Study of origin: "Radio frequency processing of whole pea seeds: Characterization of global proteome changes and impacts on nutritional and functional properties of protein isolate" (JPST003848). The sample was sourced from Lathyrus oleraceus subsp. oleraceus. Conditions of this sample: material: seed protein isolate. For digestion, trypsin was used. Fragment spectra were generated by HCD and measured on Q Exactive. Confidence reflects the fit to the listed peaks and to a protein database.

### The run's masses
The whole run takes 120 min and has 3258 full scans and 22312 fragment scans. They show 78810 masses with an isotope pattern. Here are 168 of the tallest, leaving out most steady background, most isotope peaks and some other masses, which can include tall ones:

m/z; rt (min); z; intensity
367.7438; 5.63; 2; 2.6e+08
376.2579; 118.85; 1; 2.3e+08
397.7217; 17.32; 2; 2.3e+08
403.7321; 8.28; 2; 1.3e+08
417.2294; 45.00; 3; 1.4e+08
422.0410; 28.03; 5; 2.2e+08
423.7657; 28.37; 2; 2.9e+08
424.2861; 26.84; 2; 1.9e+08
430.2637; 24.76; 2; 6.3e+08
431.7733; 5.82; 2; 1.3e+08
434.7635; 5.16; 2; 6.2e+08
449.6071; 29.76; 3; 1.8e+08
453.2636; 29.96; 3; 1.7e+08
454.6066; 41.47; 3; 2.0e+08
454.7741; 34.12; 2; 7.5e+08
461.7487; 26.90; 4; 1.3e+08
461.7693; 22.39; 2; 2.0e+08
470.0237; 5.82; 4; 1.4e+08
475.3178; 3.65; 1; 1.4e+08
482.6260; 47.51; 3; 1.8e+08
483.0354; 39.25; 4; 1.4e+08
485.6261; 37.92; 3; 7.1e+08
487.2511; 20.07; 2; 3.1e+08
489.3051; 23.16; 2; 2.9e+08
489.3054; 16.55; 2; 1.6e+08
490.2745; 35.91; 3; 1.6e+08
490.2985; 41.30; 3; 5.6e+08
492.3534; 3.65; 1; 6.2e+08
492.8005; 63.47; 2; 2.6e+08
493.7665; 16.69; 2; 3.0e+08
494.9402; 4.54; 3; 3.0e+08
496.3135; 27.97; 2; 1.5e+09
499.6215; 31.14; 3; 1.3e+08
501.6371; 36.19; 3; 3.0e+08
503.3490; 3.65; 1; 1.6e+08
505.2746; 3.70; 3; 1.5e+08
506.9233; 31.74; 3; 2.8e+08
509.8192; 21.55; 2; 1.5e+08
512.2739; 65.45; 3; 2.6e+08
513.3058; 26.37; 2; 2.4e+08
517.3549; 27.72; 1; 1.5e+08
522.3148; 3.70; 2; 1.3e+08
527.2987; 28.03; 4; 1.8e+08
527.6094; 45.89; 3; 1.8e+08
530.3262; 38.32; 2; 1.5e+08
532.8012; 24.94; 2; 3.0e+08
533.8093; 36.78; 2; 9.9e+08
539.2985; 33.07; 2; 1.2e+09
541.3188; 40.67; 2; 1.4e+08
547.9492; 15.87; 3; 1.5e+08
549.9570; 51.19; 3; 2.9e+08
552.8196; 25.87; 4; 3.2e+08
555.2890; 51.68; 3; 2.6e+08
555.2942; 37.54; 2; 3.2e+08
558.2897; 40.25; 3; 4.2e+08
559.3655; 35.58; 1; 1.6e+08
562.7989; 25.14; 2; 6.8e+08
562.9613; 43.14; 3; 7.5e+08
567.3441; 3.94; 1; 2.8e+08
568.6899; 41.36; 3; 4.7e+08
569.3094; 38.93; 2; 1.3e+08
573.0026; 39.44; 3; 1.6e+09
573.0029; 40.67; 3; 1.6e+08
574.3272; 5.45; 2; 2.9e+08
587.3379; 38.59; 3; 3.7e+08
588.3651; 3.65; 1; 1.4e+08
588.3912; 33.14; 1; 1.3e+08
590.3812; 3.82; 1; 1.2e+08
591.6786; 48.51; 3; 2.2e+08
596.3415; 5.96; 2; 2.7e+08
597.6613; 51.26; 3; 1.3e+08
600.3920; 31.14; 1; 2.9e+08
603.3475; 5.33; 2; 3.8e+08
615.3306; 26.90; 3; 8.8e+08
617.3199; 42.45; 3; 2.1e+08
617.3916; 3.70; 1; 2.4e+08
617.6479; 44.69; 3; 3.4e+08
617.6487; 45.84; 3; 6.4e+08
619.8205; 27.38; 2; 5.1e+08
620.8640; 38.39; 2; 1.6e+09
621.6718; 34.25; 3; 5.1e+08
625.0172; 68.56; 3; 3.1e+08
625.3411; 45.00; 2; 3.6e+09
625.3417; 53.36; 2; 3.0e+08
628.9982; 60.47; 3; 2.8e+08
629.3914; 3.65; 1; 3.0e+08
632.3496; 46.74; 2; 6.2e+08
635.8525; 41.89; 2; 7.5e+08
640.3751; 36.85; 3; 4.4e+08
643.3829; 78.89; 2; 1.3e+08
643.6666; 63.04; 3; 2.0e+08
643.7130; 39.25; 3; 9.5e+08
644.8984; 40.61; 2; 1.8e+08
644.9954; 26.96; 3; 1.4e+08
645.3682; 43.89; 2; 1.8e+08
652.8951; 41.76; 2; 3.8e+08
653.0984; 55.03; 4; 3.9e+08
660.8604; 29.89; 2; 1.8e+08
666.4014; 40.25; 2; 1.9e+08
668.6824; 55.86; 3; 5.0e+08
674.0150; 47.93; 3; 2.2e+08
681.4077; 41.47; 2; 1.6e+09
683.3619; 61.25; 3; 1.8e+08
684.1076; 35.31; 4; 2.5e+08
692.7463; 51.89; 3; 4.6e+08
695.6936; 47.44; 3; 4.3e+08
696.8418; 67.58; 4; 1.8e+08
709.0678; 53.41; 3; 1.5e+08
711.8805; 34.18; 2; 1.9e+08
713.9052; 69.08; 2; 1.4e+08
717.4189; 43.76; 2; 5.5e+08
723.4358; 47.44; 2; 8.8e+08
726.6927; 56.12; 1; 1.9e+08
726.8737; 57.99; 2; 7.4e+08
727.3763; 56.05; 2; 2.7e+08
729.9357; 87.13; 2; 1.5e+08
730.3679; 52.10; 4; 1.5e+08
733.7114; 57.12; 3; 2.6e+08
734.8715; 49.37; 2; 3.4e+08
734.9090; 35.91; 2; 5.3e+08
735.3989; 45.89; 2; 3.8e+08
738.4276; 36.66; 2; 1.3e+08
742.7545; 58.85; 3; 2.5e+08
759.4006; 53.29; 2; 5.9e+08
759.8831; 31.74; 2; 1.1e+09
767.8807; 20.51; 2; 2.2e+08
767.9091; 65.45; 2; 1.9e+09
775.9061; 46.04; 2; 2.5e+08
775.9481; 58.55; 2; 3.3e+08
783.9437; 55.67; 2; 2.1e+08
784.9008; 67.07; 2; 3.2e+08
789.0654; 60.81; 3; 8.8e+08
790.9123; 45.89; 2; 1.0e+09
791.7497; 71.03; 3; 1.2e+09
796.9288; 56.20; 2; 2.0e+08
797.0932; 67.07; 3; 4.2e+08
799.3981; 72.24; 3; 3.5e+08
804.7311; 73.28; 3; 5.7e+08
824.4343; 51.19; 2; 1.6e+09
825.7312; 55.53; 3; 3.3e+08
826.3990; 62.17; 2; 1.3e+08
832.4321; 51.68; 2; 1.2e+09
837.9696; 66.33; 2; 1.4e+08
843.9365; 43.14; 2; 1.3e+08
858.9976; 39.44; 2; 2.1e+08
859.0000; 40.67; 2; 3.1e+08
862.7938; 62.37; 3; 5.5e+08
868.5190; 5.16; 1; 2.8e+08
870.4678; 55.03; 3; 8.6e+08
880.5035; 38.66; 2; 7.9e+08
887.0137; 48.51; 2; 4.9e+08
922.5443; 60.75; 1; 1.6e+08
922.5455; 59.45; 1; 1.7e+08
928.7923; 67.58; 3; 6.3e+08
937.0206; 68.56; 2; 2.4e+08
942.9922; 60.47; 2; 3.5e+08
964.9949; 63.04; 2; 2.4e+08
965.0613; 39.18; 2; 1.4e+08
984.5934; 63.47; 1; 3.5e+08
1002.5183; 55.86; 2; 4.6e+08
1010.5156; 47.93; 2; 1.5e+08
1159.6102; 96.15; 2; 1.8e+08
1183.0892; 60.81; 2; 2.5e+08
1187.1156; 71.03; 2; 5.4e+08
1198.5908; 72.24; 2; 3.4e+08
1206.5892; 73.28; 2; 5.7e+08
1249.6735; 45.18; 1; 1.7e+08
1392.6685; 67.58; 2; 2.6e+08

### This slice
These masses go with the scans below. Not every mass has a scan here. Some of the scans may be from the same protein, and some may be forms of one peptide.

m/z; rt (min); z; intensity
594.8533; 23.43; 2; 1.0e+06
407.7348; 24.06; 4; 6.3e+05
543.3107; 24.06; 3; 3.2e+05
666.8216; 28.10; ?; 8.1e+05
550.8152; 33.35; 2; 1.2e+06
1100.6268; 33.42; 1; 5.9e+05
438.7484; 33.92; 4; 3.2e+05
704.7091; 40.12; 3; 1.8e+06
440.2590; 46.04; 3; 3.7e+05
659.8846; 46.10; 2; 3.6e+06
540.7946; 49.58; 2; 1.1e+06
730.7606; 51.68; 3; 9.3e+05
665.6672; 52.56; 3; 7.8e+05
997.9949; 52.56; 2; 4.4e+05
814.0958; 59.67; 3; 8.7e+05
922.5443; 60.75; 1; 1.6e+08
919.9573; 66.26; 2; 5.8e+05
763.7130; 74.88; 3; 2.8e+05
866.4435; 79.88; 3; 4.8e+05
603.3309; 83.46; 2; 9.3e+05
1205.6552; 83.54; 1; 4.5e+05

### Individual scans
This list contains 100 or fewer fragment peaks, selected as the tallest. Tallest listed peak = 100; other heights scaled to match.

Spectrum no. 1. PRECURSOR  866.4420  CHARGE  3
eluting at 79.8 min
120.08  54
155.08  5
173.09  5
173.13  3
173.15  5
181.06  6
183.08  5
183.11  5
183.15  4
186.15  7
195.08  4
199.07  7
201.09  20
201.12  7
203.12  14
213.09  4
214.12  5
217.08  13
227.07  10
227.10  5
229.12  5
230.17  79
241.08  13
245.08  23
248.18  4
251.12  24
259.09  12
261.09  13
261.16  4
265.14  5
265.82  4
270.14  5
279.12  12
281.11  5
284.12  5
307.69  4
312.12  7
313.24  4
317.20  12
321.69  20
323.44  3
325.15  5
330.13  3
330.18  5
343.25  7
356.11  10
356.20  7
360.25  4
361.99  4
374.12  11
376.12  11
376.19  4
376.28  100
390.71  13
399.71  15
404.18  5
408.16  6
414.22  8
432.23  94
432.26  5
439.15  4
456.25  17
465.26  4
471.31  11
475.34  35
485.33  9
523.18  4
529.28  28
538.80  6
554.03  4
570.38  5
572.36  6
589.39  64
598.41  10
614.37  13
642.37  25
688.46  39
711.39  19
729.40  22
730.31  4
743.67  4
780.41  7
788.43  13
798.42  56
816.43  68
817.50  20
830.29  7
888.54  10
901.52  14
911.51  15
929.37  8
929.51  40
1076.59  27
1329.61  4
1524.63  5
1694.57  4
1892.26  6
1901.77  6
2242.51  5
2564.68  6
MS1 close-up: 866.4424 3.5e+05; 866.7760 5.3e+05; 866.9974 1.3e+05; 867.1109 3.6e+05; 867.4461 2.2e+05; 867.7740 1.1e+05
Explained peaks:
376.28 → y1
475.34 → y2
589.39 → y3
688.46 → y4
817.50 → y5
888.54 → y6
317.20 → b1
432.23 → b2
529.28 → b3
642.37 → b4
729.40 → b5
816.43 → b6
929.51 → b7
1076.59 → b8
572.36 → y3-NH3
414.22 → b2-H2O
711.39 → b5-H2O
798.42 → b6-H2O
911.51 → b7-H2O
614.37 → a4
788.43 → a6
901.52 → a7
173.09 → int(EA-CO)
173.13 → int(LS-CO)
183.08 → int(EA-H2O)
183.11 → int(LS-H2O)
201.09 → int(EA)
201.12 → int(LS)
213.09 → int(DP)
214.12 → int(VN)
217.08 → int(ED-CO)
227.07 → int(ED-H2O)
229.12 → int(EV)
241.08 → int(EE-H2O)
245.08 → int(ED)
251.12 → int(FM-CO)
259.09 → int(EE)
261.09 → int(ME)
261.16 → int(IF)
279.12 → int(FM)
312.12 → int(EEA-H2O)
330.13 → int(EEA)
356.11 → int(EDE-H2O)
374.12 → int(EDE)
376.12 → int(MED)
408.16 → int(FME)
523.18 → int(FMED)
120.08 → Imm-F
230.17 → intact tag
Assignment: (+229.16)-SDPLSSIFMEDEEAEVNVK(+229.16)
Estimated probability: 99%
Protein: tyrosine--tRNA ligase (KIW84_062807, A0A9D4W5Z1)

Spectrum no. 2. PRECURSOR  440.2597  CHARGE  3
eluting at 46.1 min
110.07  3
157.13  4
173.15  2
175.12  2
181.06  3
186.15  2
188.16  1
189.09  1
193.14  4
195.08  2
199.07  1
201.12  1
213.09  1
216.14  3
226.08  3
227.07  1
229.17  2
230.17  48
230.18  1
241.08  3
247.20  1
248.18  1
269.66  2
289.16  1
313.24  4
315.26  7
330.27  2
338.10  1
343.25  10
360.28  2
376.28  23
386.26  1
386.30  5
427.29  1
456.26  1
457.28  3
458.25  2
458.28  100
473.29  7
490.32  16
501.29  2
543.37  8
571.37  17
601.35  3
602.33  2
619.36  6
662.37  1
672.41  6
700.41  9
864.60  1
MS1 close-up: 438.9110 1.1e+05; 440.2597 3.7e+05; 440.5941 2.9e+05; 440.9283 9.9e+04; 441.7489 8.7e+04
Explained peaks:
376.28 → y1
490.32 → y2
619.36 → y3
343.25 → b1
458.28 → b2
571.37 → b3
700.41 → b4
473.29 → y2-NH3
601.35 → y3-H2O
602.33 → y3-NH3
315.26 → a1
543.37 → a3
672.41 → a4
230.17 → intact tag
Assignment: (+229.16)-LDLEENK(+229.16)
Estimated probability: 98%
Protein: 40S ribosomal protein S4 (KIW84_024780, A0A9D5BD25)

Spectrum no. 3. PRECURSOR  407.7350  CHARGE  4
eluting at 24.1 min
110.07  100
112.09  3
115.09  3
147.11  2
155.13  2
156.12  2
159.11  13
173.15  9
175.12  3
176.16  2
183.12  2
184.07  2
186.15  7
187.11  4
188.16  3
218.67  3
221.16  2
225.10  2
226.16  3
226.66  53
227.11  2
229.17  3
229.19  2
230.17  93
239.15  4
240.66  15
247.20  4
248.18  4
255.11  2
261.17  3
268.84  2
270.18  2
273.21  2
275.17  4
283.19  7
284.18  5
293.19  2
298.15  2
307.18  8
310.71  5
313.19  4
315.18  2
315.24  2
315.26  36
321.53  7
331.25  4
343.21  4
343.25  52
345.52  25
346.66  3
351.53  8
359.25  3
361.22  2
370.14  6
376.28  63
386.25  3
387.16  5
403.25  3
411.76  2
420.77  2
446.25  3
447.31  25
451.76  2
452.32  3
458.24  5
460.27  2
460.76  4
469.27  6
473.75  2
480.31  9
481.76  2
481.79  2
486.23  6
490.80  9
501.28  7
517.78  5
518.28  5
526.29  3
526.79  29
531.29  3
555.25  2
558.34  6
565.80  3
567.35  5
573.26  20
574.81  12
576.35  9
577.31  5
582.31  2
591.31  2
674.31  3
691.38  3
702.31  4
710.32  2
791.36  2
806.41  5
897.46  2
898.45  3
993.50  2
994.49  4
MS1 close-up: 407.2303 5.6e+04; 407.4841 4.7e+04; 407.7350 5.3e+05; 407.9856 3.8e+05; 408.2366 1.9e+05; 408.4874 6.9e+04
Explained peaks:
376.28 → y1
447.31 → y2
576.35 → y3
691.38 → y4
806.41 → y5
481.76 → y6++
531.29 → y7++
574.81 → y8++
343.25 → b1
480.31 → b2
240.66 → b2++
567.35 → b3
284.18 → b3++
411.76 → b5++
469.27 → b6++
313.19 → b6+++
526.79 → b7++
351.53 → b7+++
591.31 → b8++
359.25 → y1-NH3
558.34 → y3-H2O
565.80 → y8-H2O++
275.17 → b3-H2O++
403.25 → b5-NH3++
460.27 → b6-H2O++
460.76 → b6-NH3++
517.78 → b7-H2O++
582.31 → b8-H2O++
315.26 → a1
452.32 → a2
159.11 → int(SV-CO)
187.11 → int(SV)
225.10 → int(HS)
343.21 → int(SVR)
387.16 → int(RDD)
458.24 → int(SVRD)
486.23 → int(VRDD)
110.07 → Imm-H
112.09 → Imm-R-NH3
230.17 → intact tag
518.28 → b7-H2O++ 13C
Assignment: (+229.16)-LHSVRDDEAK(+229.16)
Estimated probability: 99%
Protein: a variant or close relative of 40S ribosomal protein S4 (KIW84_024780, A0A9D5BD25)

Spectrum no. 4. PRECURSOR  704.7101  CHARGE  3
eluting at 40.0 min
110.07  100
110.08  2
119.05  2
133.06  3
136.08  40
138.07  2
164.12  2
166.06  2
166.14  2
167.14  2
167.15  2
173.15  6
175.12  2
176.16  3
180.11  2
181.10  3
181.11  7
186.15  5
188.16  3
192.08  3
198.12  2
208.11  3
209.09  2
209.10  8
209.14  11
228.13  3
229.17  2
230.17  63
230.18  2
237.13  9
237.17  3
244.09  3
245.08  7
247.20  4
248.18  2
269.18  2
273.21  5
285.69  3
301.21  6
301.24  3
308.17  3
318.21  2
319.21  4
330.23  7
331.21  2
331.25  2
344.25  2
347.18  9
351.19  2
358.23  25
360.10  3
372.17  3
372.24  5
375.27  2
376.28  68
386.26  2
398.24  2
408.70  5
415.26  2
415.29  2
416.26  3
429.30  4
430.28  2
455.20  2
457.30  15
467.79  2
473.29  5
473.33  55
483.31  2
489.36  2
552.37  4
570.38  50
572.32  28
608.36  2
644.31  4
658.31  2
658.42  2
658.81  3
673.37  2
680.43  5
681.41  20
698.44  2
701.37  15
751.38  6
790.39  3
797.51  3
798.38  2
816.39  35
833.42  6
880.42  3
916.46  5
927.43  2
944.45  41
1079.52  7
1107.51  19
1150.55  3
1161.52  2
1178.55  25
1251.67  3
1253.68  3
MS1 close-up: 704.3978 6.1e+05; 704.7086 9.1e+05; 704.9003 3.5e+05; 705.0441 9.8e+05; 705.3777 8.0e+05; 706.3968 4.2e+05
Explained peaks:
376.28 → y1
473.33 → y2
237.17 → y2++
570.38 → y3
285.69 → y3++
698.44 → y4
797.51 → y5
467.79 → y6++
358.23 → b1
457.30 → b2
572.32 → b3
701.37 → b4
816.39 → b5
944.45 → b6
1107.51 → b7
1178.55 → b8
658.31 → b9++
552.37 → y3-H2O
680.43 → y4-H2O
681.41 → y4-NH3
798.38 → b5-H2O
927.43 → b6-NH3
1161.52 → b8-NH3
330.23 → a1
429.30 → a2
673.37 → a4
916.46 → a6
1079.52 → a7
1150.55 → a8
181.11 → int(AH-CO)
209.10 → int(AH)
209.14 → int(HV-CO)
228.13 → int(VQ)
237.13 → int(HV)
244.09 → int(DQ)
245.08 → int(DE)
308.17 → int(AHV)
360.10 → int(DED)
372.17 → int(YAH)
110.07 → Imm-H
136.08 → Imm-Y
230.17 → intact tag
Assignment: (+229.16)-QVDEDQYAHVQPPK(+229.16)
Estimated probability: 99%
Protein: RRM domain-containing protein (KIW84_024009, A0A9D4YEH8)

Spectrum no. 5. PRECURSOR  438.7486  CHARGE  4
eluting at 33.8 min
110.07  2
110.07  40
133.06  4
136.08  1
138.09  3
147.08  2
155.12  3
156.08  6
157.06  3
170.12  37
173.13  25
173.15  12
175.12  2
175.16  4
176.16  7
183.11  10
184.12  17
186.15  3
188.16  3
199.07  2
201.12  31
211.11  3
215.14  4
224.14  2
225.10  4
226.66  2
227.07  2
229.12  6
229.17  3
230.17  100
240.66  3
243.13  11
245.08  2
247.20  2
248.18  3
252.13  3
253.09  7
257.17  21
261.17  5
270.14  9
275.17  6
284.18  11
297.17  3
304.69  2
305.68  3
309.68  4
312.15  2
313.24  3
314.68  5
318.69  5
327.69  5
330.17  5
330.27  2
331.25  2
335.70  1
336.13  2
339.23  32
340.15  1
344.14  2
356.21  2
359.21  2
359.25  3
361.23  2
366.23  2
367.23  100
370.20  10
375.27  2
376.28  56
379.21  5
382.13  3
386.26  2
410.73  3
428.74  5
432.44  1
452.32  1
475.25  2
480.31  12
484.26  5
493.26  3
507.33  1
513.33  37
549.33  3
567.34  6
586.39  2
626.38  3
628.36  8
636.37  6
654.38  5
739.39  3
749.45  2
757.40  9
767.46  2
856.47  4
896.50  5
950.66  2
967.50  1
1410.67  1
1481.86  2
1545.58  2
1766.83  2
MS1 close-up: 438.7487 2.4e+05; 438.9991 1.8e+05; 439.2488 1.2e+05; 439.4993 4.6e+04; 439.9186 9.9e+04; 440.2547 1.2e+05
Explained peaks:
376.28 → y1
513.33 → y2
257.17 → y2++
628.36 → y3
314.68 → y3++
757.40 → y4
379.21 → y4++
856.47 → y5
428.74 → y5++
493.26 → y6++
297.17 → y8++++
367.23 → b1
184.12 → b1++
480.31 → b2
240.66 → b2++
567.34 → b3
284.18 → b3++
654.38 → b4
327.69 → b4++
767.46 → b5
896.50 → b6
359.25 → y1-NH3
305.68 → y3-H2O++
739.39 → y4-H2O
370.20 → y4-H2O++
967.50 → y6-H2O
484.26 → y6-H2O++
549.33 → b3-H2O
275.17 → b3-H2O++
636.37 → b4-H2O
318.69 → b4-H2O++
749.45 → b5-H2O
339.23 → a1
452.32 → a2
626.38 → a4
173.13 → int(LS-CO)
183.11 → int(LS-H2O)
201.12 → int(LS)
211.11 → int(EV-H2O)
215.14 → int(LE-CO)
225.10 → int(DH-CO)
227.07 → int(ED-H2O)
229.12 → int(EV)
243.13 → int(LE)
245.08 → int(ED)
253.09 → int(DH)
312.15 → int(SLE-H2O)
330.17 → int(SLE)
344.14 → int(VED)
382.13 → int(EDH)
110.07 → Imm-H
230.17 → intact tag
Assignment: (+229.16)-HLSSLEVEDHK(+229.16)
Estimated probability: 99%
Protein: NAP1- protein 2 (KIW84_055491, A0A9D5AJU2)

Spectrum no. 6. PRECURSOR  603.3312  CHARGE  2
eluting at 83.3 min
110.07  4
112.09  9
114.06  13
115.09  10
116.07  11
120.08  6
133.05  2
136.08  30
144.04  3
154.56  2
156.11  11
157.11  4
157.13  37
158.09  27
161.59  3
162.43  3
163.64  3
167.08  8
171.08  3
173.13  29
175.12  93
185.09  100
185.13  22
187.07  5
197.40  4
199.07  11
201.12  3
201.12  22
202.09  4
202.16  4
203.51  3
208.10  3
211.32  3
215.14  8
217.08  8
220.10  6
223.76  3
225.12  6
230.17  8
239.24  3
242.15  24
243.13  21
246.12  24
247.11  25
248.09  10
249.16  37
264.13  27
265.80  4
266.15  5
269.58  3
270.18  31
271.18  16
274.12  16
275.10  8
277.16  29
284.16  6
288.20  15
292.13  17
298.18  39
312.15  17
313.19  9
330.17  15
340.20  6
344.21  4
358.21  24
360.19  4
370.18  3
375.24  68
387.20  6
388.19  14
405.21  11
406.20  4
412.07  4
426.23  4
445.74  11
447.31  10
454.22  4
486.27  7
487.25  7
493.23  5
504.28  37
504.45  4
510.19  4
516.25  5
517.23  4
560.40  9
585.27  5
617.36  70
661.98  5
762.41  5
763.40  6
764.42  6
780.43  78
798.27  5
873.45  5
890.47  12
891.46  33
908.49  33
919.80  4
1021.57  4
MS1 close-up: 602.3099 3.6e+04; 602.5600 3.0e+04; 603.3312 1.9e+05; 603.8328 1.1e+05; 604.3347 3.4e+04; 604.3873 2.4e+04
Explained peaks:
175.12 → y1
288.20 → y2
375.24 → y3
504.28 → y4
617.36 → y5
780.43 → y6
908.49 → y7
1021.57 → y8
114.06 → b1
185.09 → b2
298.18 → b3
426.23 → b4
157.11 → y1-H2O
158.09 → y1-NH3
271.18 → y2-NH3
358.21 → y3-NH3
486.27 → y4-H2O
487.25 → y4-NH3
762.41 → y6-H2O
763.40 → y6-NH3
890.47 → y7-H2O
891.46 → y7-NH3
445.74 → y7-H2O++
167.08 → b2-H2O
270.18 → a3
157.13 → int(AL-CO)
173.13 → int(SL-CO)
185.13 → int(AL)
199.07 → int(ES-H2O)
201.12 → int(SL)
215.14 → int(LE-CO)
217.08 → int(ES)
225.12 → int(LE-H2O)
242.15 → int(LQ)
243.13 → int(LE)
249.16 → int(YL-CO)
264.13 → int(QY-CO)
277.16 → int(YL)
292.13 → int(QY)
312.15 → int(LES-H2O)
313.19 → int(ALQ)
330.17 → int(LES)
388.19 → int(YLE-H2O)
405.21 → int(LQY)
406.20 → int(YLE)
493.23 → int(YLES)
112.09 → Imm-R-NH3
136.08 → Imm-Y
Assignment: (+42.01)-AALQYLESLR
Estimated probability: 99%
Protein: 26S proteasome non-ATPase regulatory subunit 13 B (KIW84_024065, A0A9D4YEL6)

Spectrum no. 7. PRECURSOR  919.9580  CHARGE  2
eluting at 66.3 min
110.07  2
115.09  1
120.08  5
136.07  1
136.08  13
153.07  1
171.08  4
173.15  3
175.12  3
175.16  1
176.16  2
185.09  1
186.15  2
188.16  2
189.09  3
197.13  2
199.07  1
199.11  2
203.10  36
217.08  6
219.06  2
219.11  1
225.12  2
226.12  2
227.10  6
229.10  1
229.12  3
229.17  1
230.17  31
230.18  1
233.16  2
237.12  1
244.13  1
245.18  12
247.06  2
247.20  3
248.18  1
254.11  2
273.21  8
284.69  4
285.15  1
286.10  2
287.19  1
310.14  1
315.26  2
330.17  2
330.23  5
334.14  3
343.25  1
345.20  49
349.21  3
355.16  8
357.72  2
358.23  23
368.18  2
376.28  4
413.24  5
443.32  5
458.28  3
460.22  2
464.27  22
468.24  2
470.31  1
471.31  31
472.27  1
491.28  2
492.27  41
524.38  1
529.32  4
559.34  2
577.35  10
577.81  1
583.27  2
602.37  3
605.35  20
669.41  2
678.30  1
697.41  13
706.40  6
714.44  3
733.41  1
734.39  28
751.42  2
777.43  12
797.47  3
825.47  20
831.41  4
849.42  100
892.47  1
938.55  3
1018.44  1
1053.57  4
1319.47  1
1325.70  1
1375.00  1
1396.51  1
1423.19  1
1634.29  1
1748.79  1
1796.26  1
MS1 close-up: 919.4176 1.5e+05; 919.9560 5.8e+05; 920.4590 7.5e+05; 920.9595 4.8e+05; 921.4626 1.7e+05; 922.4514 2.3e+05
Explained peaks:
203.10 → y2
334.14 → y3
358.23 → b1
471.31 → b2
697.41 → b4
825.47 → b5
938.55 → b6
1053.57 → b7
185.09 → y2-H2O
330.23 → a1
443.32 → a2
669.41 → a4
797.47 → a5
330.17 → int(IDT)
355.16 → int(PEQ)
468.24 → int(LPEQ)
583.27 → int(PEQID)
136.08 → Imm-Y
230.17 → intact tag
Assignment: (+229.16)-QLPEQIDTSTYMPS
Estimated probability: 99%
Protein: RNA helicase (KIW84_051027, A0A9D5ACY9)

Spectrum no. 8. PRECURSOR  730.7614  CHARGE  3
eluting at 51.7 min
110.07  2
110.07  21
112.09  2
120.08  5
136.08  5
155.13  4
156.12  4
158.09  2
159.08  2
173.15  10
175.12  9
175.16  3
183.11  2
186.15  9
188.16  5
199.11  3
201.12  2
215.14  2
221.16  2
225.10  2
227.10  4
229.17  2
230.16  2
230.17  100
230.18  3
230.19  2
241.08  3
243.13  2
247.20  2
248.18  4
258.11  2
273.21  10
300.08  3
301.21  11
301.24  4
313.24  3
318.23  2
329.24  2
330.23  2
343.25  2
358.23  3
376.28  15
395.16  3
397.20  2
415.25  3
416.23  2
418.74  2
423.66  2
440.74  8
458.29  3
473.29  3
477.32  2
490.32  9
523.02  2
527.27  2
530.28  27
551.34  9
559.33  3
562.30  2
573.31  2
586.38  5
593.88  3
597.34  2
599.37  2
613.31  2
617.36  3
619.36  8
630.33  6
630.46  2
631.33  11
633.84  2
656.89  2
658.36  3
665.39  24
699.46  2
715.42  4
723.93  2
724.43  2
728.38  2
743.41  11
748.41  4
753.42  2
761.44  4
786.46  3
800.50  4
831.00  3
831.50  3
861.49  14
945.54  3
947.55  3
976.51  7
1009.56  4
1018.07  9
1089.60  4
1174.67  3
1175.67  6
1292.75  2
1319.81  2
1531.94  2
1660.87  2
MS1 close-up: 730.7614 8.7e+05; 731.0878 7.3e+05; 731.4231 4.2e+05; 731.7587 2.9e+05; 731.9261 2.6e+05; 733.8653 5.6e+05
Compared with scan 2, this peptide measures about 871.51 Da heavier. Shared peaks include that scan's y1, y2 and y3.
Explained peaks:
376.28 → y1
490.32 → y2
619.36 → y3
748.41 → y4
861.49 → y5
976.51 → y6
1089.60 → y7
723.93 → y8++
831.00 → y10++
945.54 → y12++
301.21 → b1
415.25 → b2
530.28 → b3
631.33 → b4
551.34 → b6++
665.39 → b8++
786.46 → b10++
473.29 → y2-NH3
715.42 → y8-NH3++
613.31 → b4-H2O
599.37 → b7-NH3++
656.89 → b8-NH3++
273.21 → a1
586.38 → int(K(+229.16)LD)
699.46 → int(IK(+229.16)LD)
230.17 → intact tag
724.43 → y8++ 13C
831.50 → y10++ 13C
Assignment: (+229.16)-ANDTIK(+229.16)LDLEENK(+229.16)
Estimated probability: 99%
Protein: 40S ribosomal protein S4 (KIW84_024780, A0A9D5BD25)

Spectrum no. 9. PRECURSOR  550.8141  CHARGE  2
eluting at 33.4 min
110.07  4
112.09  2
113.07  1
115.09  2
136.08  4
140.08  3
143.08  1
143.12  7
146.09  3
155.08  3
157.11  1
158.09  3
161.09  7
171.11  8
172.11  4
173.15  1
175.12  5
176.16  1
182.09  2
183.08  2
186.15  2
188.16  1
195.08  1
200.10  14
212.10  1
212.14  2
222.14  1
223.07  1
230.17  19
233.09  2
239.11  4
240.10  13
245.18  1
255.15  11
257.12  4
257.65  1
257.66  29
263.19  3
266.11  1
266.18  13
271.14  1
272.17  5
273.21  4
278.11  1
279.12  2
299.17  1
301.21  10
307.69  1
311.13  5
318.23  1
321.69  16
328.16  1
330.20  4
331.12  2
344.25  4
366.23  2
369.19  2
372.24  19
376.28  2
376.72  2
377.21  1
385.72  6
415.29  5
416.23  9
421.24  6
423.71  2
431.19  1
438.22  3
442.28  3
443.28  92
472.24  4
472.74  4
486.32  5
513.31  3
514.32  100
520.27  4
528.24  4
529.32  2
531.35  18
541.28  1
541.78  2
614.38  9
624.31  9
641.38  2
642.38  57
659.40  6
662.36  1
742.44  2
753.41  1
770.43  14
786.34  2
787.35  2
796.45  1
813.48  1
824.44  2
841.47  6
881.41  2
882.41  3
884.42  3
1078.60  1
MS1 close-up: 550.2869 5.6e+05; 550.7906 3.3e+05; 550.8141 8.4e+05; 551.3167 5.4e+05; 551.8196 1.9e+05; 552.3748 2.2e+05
Explained peaks:
161.09 → y2
301.21 → b1
372.24 → b2
443.28 → b3
514.32 → b4
642.38 → b5
770.43 → b6
841.47 → b7
143.08 → y2-H2O
753.41 → b6-NH3
824.44 → b7-NH3
273.21 → a1
344.25 → a2
415.29 → a3
486.32 → a4
614.38 → a5
742.44 → a6
813.48 → a7
143.12 → int(AV-CO)
171.11 → int(AV)
172.11 → int(AQ-CO)
200.10 → int(AQ)
257.12 → int(QQ)
271.14 → int(AAQ)
299.17 → int(QAV)
328.16 → int(AQQ)
230.17 → intact tag
Assignment: (+229.16)-AAAAQQAVAA
Estimated probability: 90%
Protein: 40S ribosomal protein S4 (KIW84_024780, A0A9D5BD25)

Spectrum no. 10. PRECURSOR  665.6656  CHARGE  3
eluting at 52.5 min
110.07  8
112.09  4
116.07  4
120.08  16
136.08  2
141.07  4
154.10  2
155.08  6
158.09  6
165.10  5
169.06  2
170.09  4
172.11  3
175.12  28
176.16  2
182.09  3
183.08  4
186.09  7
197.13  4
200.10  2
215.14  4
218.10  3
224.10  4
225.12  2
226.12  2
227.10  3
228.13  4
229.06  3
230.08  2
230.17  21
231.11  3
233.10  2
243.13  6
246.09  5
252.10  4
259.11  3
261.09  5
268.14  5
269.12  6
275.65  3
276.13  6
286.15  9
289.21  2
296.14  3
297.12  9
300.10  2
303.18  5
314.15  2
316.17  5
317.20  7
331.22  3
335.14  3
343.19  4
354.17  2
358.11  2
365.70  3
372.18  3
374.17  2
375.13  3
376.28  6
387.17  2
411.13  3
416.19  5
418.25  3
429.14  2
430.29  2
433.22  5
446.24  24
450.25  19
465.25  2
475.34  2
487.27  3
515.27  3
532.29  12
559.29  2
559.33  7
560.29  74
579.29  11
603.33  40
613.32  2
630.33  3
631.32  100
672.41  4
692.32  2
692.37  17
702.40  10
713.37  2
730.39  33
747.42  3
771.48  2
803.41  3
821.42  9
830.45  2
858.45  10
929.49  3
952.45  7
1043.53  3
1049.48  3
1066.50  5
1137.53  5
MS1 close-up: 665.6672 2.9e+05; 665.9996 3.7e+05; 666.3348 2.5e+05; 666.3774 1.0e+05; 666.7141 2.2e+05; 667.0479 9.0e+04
Explained peaks:
175.12 → y1
303.18 → y2
450.25 → y3
579.29 → y4
692.37 → y5
821.42 → y6
952.45 → y7
1066.50 → y8
1137.53 → y9
317.20 → b1
446.24 → b2
560.29 → b3
631.32 → b4
730.39 → b5
858.45 → b6
929.49 → b7
1043.53 → b8
158.09 → y1-NH3
286.15 → y2-NH3
433.22 → y3-NH3
803.41 → y6-H2O
1049.48 → y8-NH3
613.32 → b4-H2O
713.37 → b5-NH3
289.21 → a1
418.25 → a2
532.29 → a3
603.33 → a4
702.40 → a5
830.45 → a6
172.11 → int(QA-CO)
186.09 → int(NA)
200.10 → int(QA)
215.14 → int(EL-CO)
218.10 → int(NM-CO)
225.12 → int(EL-H2O)
228.13 → int(VQ)
233.10 → int(ME-CO)
243.13 → int(EL)
246.09 → int(NM)
261.09 → int(ME)
276.13 → int(FQ)
314.15 → int(QAN)
354.17 → int(ELE-H2O)
372.18 → int(ELE)
374.17 → int(MEL)
375.13 → int(NME)
112.09 → Imm-R-NH3
120.08 → Imm-F
230.17 → intact tag
Assignment: (+229.16)-SENAVQANMELEFQR
Estimated probability: 99%
Protein: Aconitate hydratase (KIW84_024425, A0A9D4YK54)

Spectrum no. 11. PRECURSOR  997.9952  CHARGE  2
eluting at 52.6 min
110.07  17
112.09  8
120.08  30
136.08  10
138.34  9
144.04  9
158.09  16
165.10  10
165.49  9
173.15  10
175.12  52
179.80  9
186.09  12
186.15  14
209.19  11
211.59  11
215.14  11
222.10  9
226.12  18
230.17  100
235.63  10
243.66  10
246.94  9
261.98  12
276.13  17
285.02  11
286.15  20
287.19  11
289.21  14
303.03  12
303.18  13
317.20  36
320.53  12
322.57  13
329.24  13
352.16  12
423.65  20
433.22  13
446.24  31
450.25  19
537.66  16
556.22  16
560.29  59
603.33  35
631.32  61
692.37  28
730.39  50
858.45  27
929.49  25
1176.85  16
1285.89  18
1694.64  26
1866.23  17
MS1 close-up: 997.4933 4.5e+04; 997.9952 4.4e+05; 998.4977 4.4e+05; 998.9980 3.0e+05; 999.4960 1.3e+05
Same neutral mass as scan 10, at another charge and at about the same time. Shared peaks include that scan's b4, b5, b6, b7, y1, y2, y3 and y5.
Explained peaks:
175.12 → y1
303.18 → y2
450.25 → y3
692.37 → y5
317.20 → b1
446.24 → b2
560.29 → b3
631.32 → b4
730.39 → b5
858.45 → b6
929.49 → b7
158.09 → y1-NH3
286.15 → y2-NH3
433.22 → y3-NH3
289.21 → a1
603.33 → a4
186.09 → int(NA)
276.13 → int(FQ)
112.09 → Imm-R-NH3
120.08 → Imm-F
230.17 → intact tag
Assignment: (+229.16)-SENAVQANMELEFQR
Estimated probability: 99%
Protein: Aconitate hydratase (KIW84_024425, A0A9D4YK54)

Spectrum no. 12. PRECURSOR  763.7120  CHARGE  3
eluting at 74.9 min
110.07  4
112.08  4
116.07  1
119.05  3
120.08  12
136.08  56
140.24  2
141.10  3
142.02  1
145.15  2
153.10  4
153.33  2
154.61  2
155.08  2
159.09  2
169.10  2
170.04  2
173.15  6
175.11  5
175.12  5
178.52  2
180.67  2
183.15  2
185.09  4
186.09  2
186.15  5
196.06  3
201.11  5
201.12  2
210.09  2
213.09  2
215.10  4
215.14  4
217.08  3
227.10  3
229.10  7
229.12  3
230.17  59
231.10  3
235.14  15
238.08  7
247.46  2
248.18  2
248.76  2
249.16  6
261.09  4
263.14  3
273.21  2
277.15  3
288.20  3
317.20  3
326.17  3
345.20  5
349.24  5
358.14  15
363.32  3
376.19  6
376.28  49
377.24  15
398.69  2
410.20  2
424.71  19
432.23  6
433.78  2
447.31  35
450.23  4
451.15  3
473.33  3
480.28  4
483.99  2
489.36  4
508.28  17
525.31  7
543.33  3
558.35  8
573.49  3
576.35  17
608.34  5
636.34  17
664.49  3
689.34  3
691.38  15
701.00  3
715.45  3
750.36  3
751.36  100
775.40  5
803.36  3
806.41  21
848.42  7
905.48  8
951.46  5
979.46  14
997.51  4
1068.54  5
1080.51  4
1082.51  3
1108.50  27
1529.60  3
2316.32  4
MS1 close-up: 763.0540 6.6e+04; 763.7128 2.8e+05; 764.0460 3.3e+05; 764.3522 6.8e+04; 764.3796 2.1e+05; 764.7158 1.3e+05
Explained peaks:
376.28 → y1
447.31 → y2
576.35 → y3
691.38 → y4
806.41 → y5
905.48 → y6
1068.54 → y7
377.24 → b1
508.28 → b2
636.34 → b3
751.36 → b4
848.42 → b5
979.46 → b6
1108.50 → b7
558.35 → y3-H2O
349.24 → a1
480.28 → a2
608.34 → a3
951.46 → a6
1080.51 → a7
185.09 → int(DP-CO)
201.11 → int(PM-CO)
213.09 → int(DP)
215.10 → int(VD)
229.10 → int(PM)
235.14 → int(YV-CO)
249.16 → int(IY-CO)
261.09 → int(ME)
263.14 → int(YV)
277.15 → int(IY)
358.14 → int(PME)
120.08 → Imm-F
136.08 → Imm-Y
230.17 → intact tag
Assignment: (+229.16)-FMQDPMEIYVDDEAK(+229.16)
Estimated probability: 99%
Protein: RNA helicase (KIW84_051027, A0A9D5ACY9)

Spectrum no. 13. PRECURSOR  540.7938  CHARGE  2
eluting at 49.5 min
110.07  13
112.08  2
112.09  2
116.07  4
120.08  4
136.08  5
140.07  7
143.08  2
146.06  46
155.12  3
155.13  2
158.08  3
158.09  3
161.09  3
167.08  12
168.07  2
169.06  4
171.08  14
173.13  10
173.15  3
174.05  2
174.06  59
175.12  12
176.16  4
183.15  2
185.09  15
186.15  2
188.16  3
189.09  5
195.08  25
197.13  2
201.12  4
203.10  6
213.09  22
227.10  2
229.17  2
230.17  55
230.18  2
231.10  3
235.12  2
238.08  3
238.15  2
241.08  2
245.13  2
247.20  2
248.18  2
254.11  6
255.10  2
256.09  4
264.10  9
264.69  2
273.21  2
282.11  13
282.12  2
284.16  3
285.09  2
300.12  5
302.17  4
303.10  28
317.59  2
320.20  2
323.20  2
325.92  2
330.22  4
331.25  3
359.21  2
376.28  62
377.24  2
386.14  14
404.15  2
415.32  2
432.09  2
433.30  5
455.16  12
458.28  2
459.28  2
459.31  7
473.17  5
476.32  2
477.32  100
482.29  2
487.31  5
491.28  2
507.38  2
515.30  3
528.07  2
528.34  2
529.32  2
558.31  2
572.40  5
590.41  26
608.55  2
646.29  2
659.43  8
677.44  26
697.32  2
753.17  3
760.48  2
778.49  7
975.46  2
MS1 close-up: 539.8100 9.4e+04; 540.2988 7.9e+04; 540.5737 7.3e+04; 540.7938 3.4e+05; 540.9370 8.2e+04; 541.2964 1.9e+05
Explained peaks:
376.28 → y1
677.44 → y4
778.49 → y5
174.06 → b1
303.10 → b2
404.15 → b3
659.43 → y4-H2O
330.22 → y4-H2O++
760.48 → y5-H2O
285.09 → b2-H2O
386.14 → b3-H2O
146.06 → a1
284.16 → int(ITS-H2O)
302.17 → int(ITS)
230.17 → intact tag
Assignment: (+42.01)-METITSK(+229.16)
Estimated probability: 65%
Could also be: (+42.01)-METISTK(+229.16) - 20%
Protein: MD-2-related lipid-recognition domain-containing protein (KIW84_062390, A0A9D5A5S8), if the peptide is right

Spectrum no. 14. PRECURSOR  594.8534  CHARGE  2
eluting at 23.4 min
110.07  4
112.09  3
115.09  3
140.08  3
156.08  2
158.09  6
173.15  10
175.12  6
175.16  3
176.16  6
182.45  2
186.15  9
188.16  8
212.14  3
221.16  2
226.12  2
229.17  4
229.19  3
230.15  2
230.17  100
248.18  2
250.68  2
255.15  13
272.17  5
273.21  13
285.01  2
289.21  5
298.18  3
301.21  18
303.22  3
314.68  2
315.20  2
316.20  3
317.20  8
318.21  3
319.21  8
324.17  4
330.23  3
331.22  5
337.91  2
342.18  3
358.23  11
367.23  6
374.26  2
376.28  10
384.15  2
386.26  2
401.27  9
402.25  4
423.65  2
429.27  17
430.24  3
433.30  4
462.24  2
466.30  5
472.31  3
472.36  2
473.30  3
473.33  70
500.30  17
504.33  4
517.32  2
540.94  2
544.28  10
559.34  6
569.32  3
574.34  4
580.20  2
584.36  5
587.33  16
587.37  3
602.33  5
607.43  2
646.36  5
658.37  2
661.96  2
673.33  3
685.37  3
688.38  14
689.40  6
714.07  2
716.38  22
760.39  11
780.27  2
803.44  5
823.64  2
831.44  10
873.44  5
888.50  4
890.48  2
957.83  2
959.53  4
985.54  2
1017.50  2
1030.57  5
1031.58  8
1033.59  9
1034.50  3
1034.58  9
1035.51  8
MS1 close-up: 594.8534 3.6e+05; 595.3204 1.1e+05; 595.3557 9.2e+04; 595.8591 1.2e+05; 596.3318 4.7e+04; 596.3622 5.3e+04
Explained peaks:
376.28 → y1
473.33 → y2
689.40 → y4
888.50 → y7
301.21 → b1
358.23 → b2
429.27 → b3
500.30 → b4
587.33 → b5
716.38 → b6
584.36 → y3-H2O
569.32 → b5-H2O
273.21 → a1
330.23 → a2
401.27 → a3
472.31 → a4
559.34 → a5
688.38 → a6
230.17 → intact tag
Assignment: (+229.16)-AGAASEPK(+229.16)
Estimated probability: 99%
Protein: RRM domain-containing protein (KIW84_024009, A0A9D4YEH8)

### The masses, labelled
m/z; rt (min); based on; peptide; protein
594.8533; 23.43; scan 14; (+229.16)-AGAASEPK(+229.16); RRM domain-containing protein (A0A9D4YEH8)
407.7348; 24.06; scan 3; (+229.16)-LHSVRDDEAK(+229.16); a variant or close relative of 40S ribosomal protein S4 (A0A9D5BD25)
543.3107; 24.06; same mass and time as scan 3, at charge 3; (+229.16)-LHSVRDDEAK(+229.16); a variant or close relative of 40S ribosomal protein S4 (A0A9D5BD25)
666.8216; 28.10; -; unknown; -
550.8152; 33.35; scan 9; (+229.16)-AAAAQQAVAA; 40S ribosomal protein S4 (A0A9D5BD25)
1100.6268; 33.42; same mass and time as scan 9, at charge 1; (+229.16)-AAAAQQAVAA; 40S ribosomal protein S4 (A0A9D5BD25)
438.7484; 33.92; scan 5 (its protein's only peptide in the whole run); (+229.16)-HLSSLEVEDHK(+229.16); NAP1- protein 2 (A0A9D5AJU2) (rests on one peptide)
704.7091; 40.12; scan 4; (+229.16)-QVDEDQYAHVQPPK(+229.16); RRM domain-containing protein (A0A9D4YEH8)
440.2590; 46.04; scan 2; (+229.16)-LDLEENK(+229.16); 40S ribosomal protein S4 (A0A9D5BD25)
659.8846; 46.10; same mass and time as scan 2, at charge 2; (+229.16)-LDLEENK(+229.16); 40S ribosomal protein S4 (A0A9D5BD25)
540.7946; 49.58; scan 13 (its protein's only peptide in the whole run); (+42.01)-METITSK(+229.16) (uncertain); MD-2-related lipid-recognition domain-containing protein (A0A9D5A5S8), if the peptide is right (rests on one peptide)
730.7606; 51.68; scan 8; (+229.16)-ANDTIK(+229.16)LDLEENK(+229.16); 40S ribosomal protein S4 (A0A9D5BD25)
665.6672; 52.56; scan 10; (+229.16)-SENAVQANMELEFQR; Aconitate hydratase (A0A9D4YK54)
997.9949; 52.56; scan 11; (+229.16)-SENAVQANMELEFQR; Aconitate hydratase (A0A9D4YK54)
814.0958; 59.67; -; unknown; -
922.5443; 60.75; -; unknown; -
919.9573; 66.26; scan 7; (+229.16)-QLPEQIDTSTYMPS; RNA helicase (A0A9D5ACY9)
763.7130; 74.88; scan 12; (+229.16)-FMQDPMEIYVDDEAK(+229.16); RNA helicase (A0A9D5ACY9)
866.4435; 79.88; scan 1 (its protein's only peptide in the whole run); (+229.16)-SDPLSSIFMEDEEAEVNVK(+229.16); tyrosine--tRNA ligase (A0A9D4W5Z1) (rests on one peptide)
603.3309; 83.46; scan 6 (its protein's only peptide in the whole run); (+42.01)-AALQYLESLR; 26S proteasome non-ATPase regulatory subunit 13 B (A0A9D4YEL6) (rests on one peptide)
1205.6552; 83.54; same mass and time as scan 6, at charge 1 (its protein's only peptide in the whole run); (+42.01)-AALQYLESLR; 26S proteasome non-ATPase regulatory subunit 13 B (A0A9D4YEL6) (rests on one peptide)

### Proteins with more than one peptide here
- Scans 2, 3, 8 and 9: 4 peptides of 40S ribosomal protein S4 (KIW84_024780, A0A9D5BD25) or of its close relatives.
- Scans 4 and 14: 2 peptides of RRM domain-containing protein (KIW84_024009, A0A9D4YEH8). These scans cover residues 258-279 of its 296 residues.
- Scans 7 and 12: 2 peptides of RNA helicase (KIW84_051027, A0A9D5ACY9). These scans cover residues 243-257 and 414-427 of its 427 residues.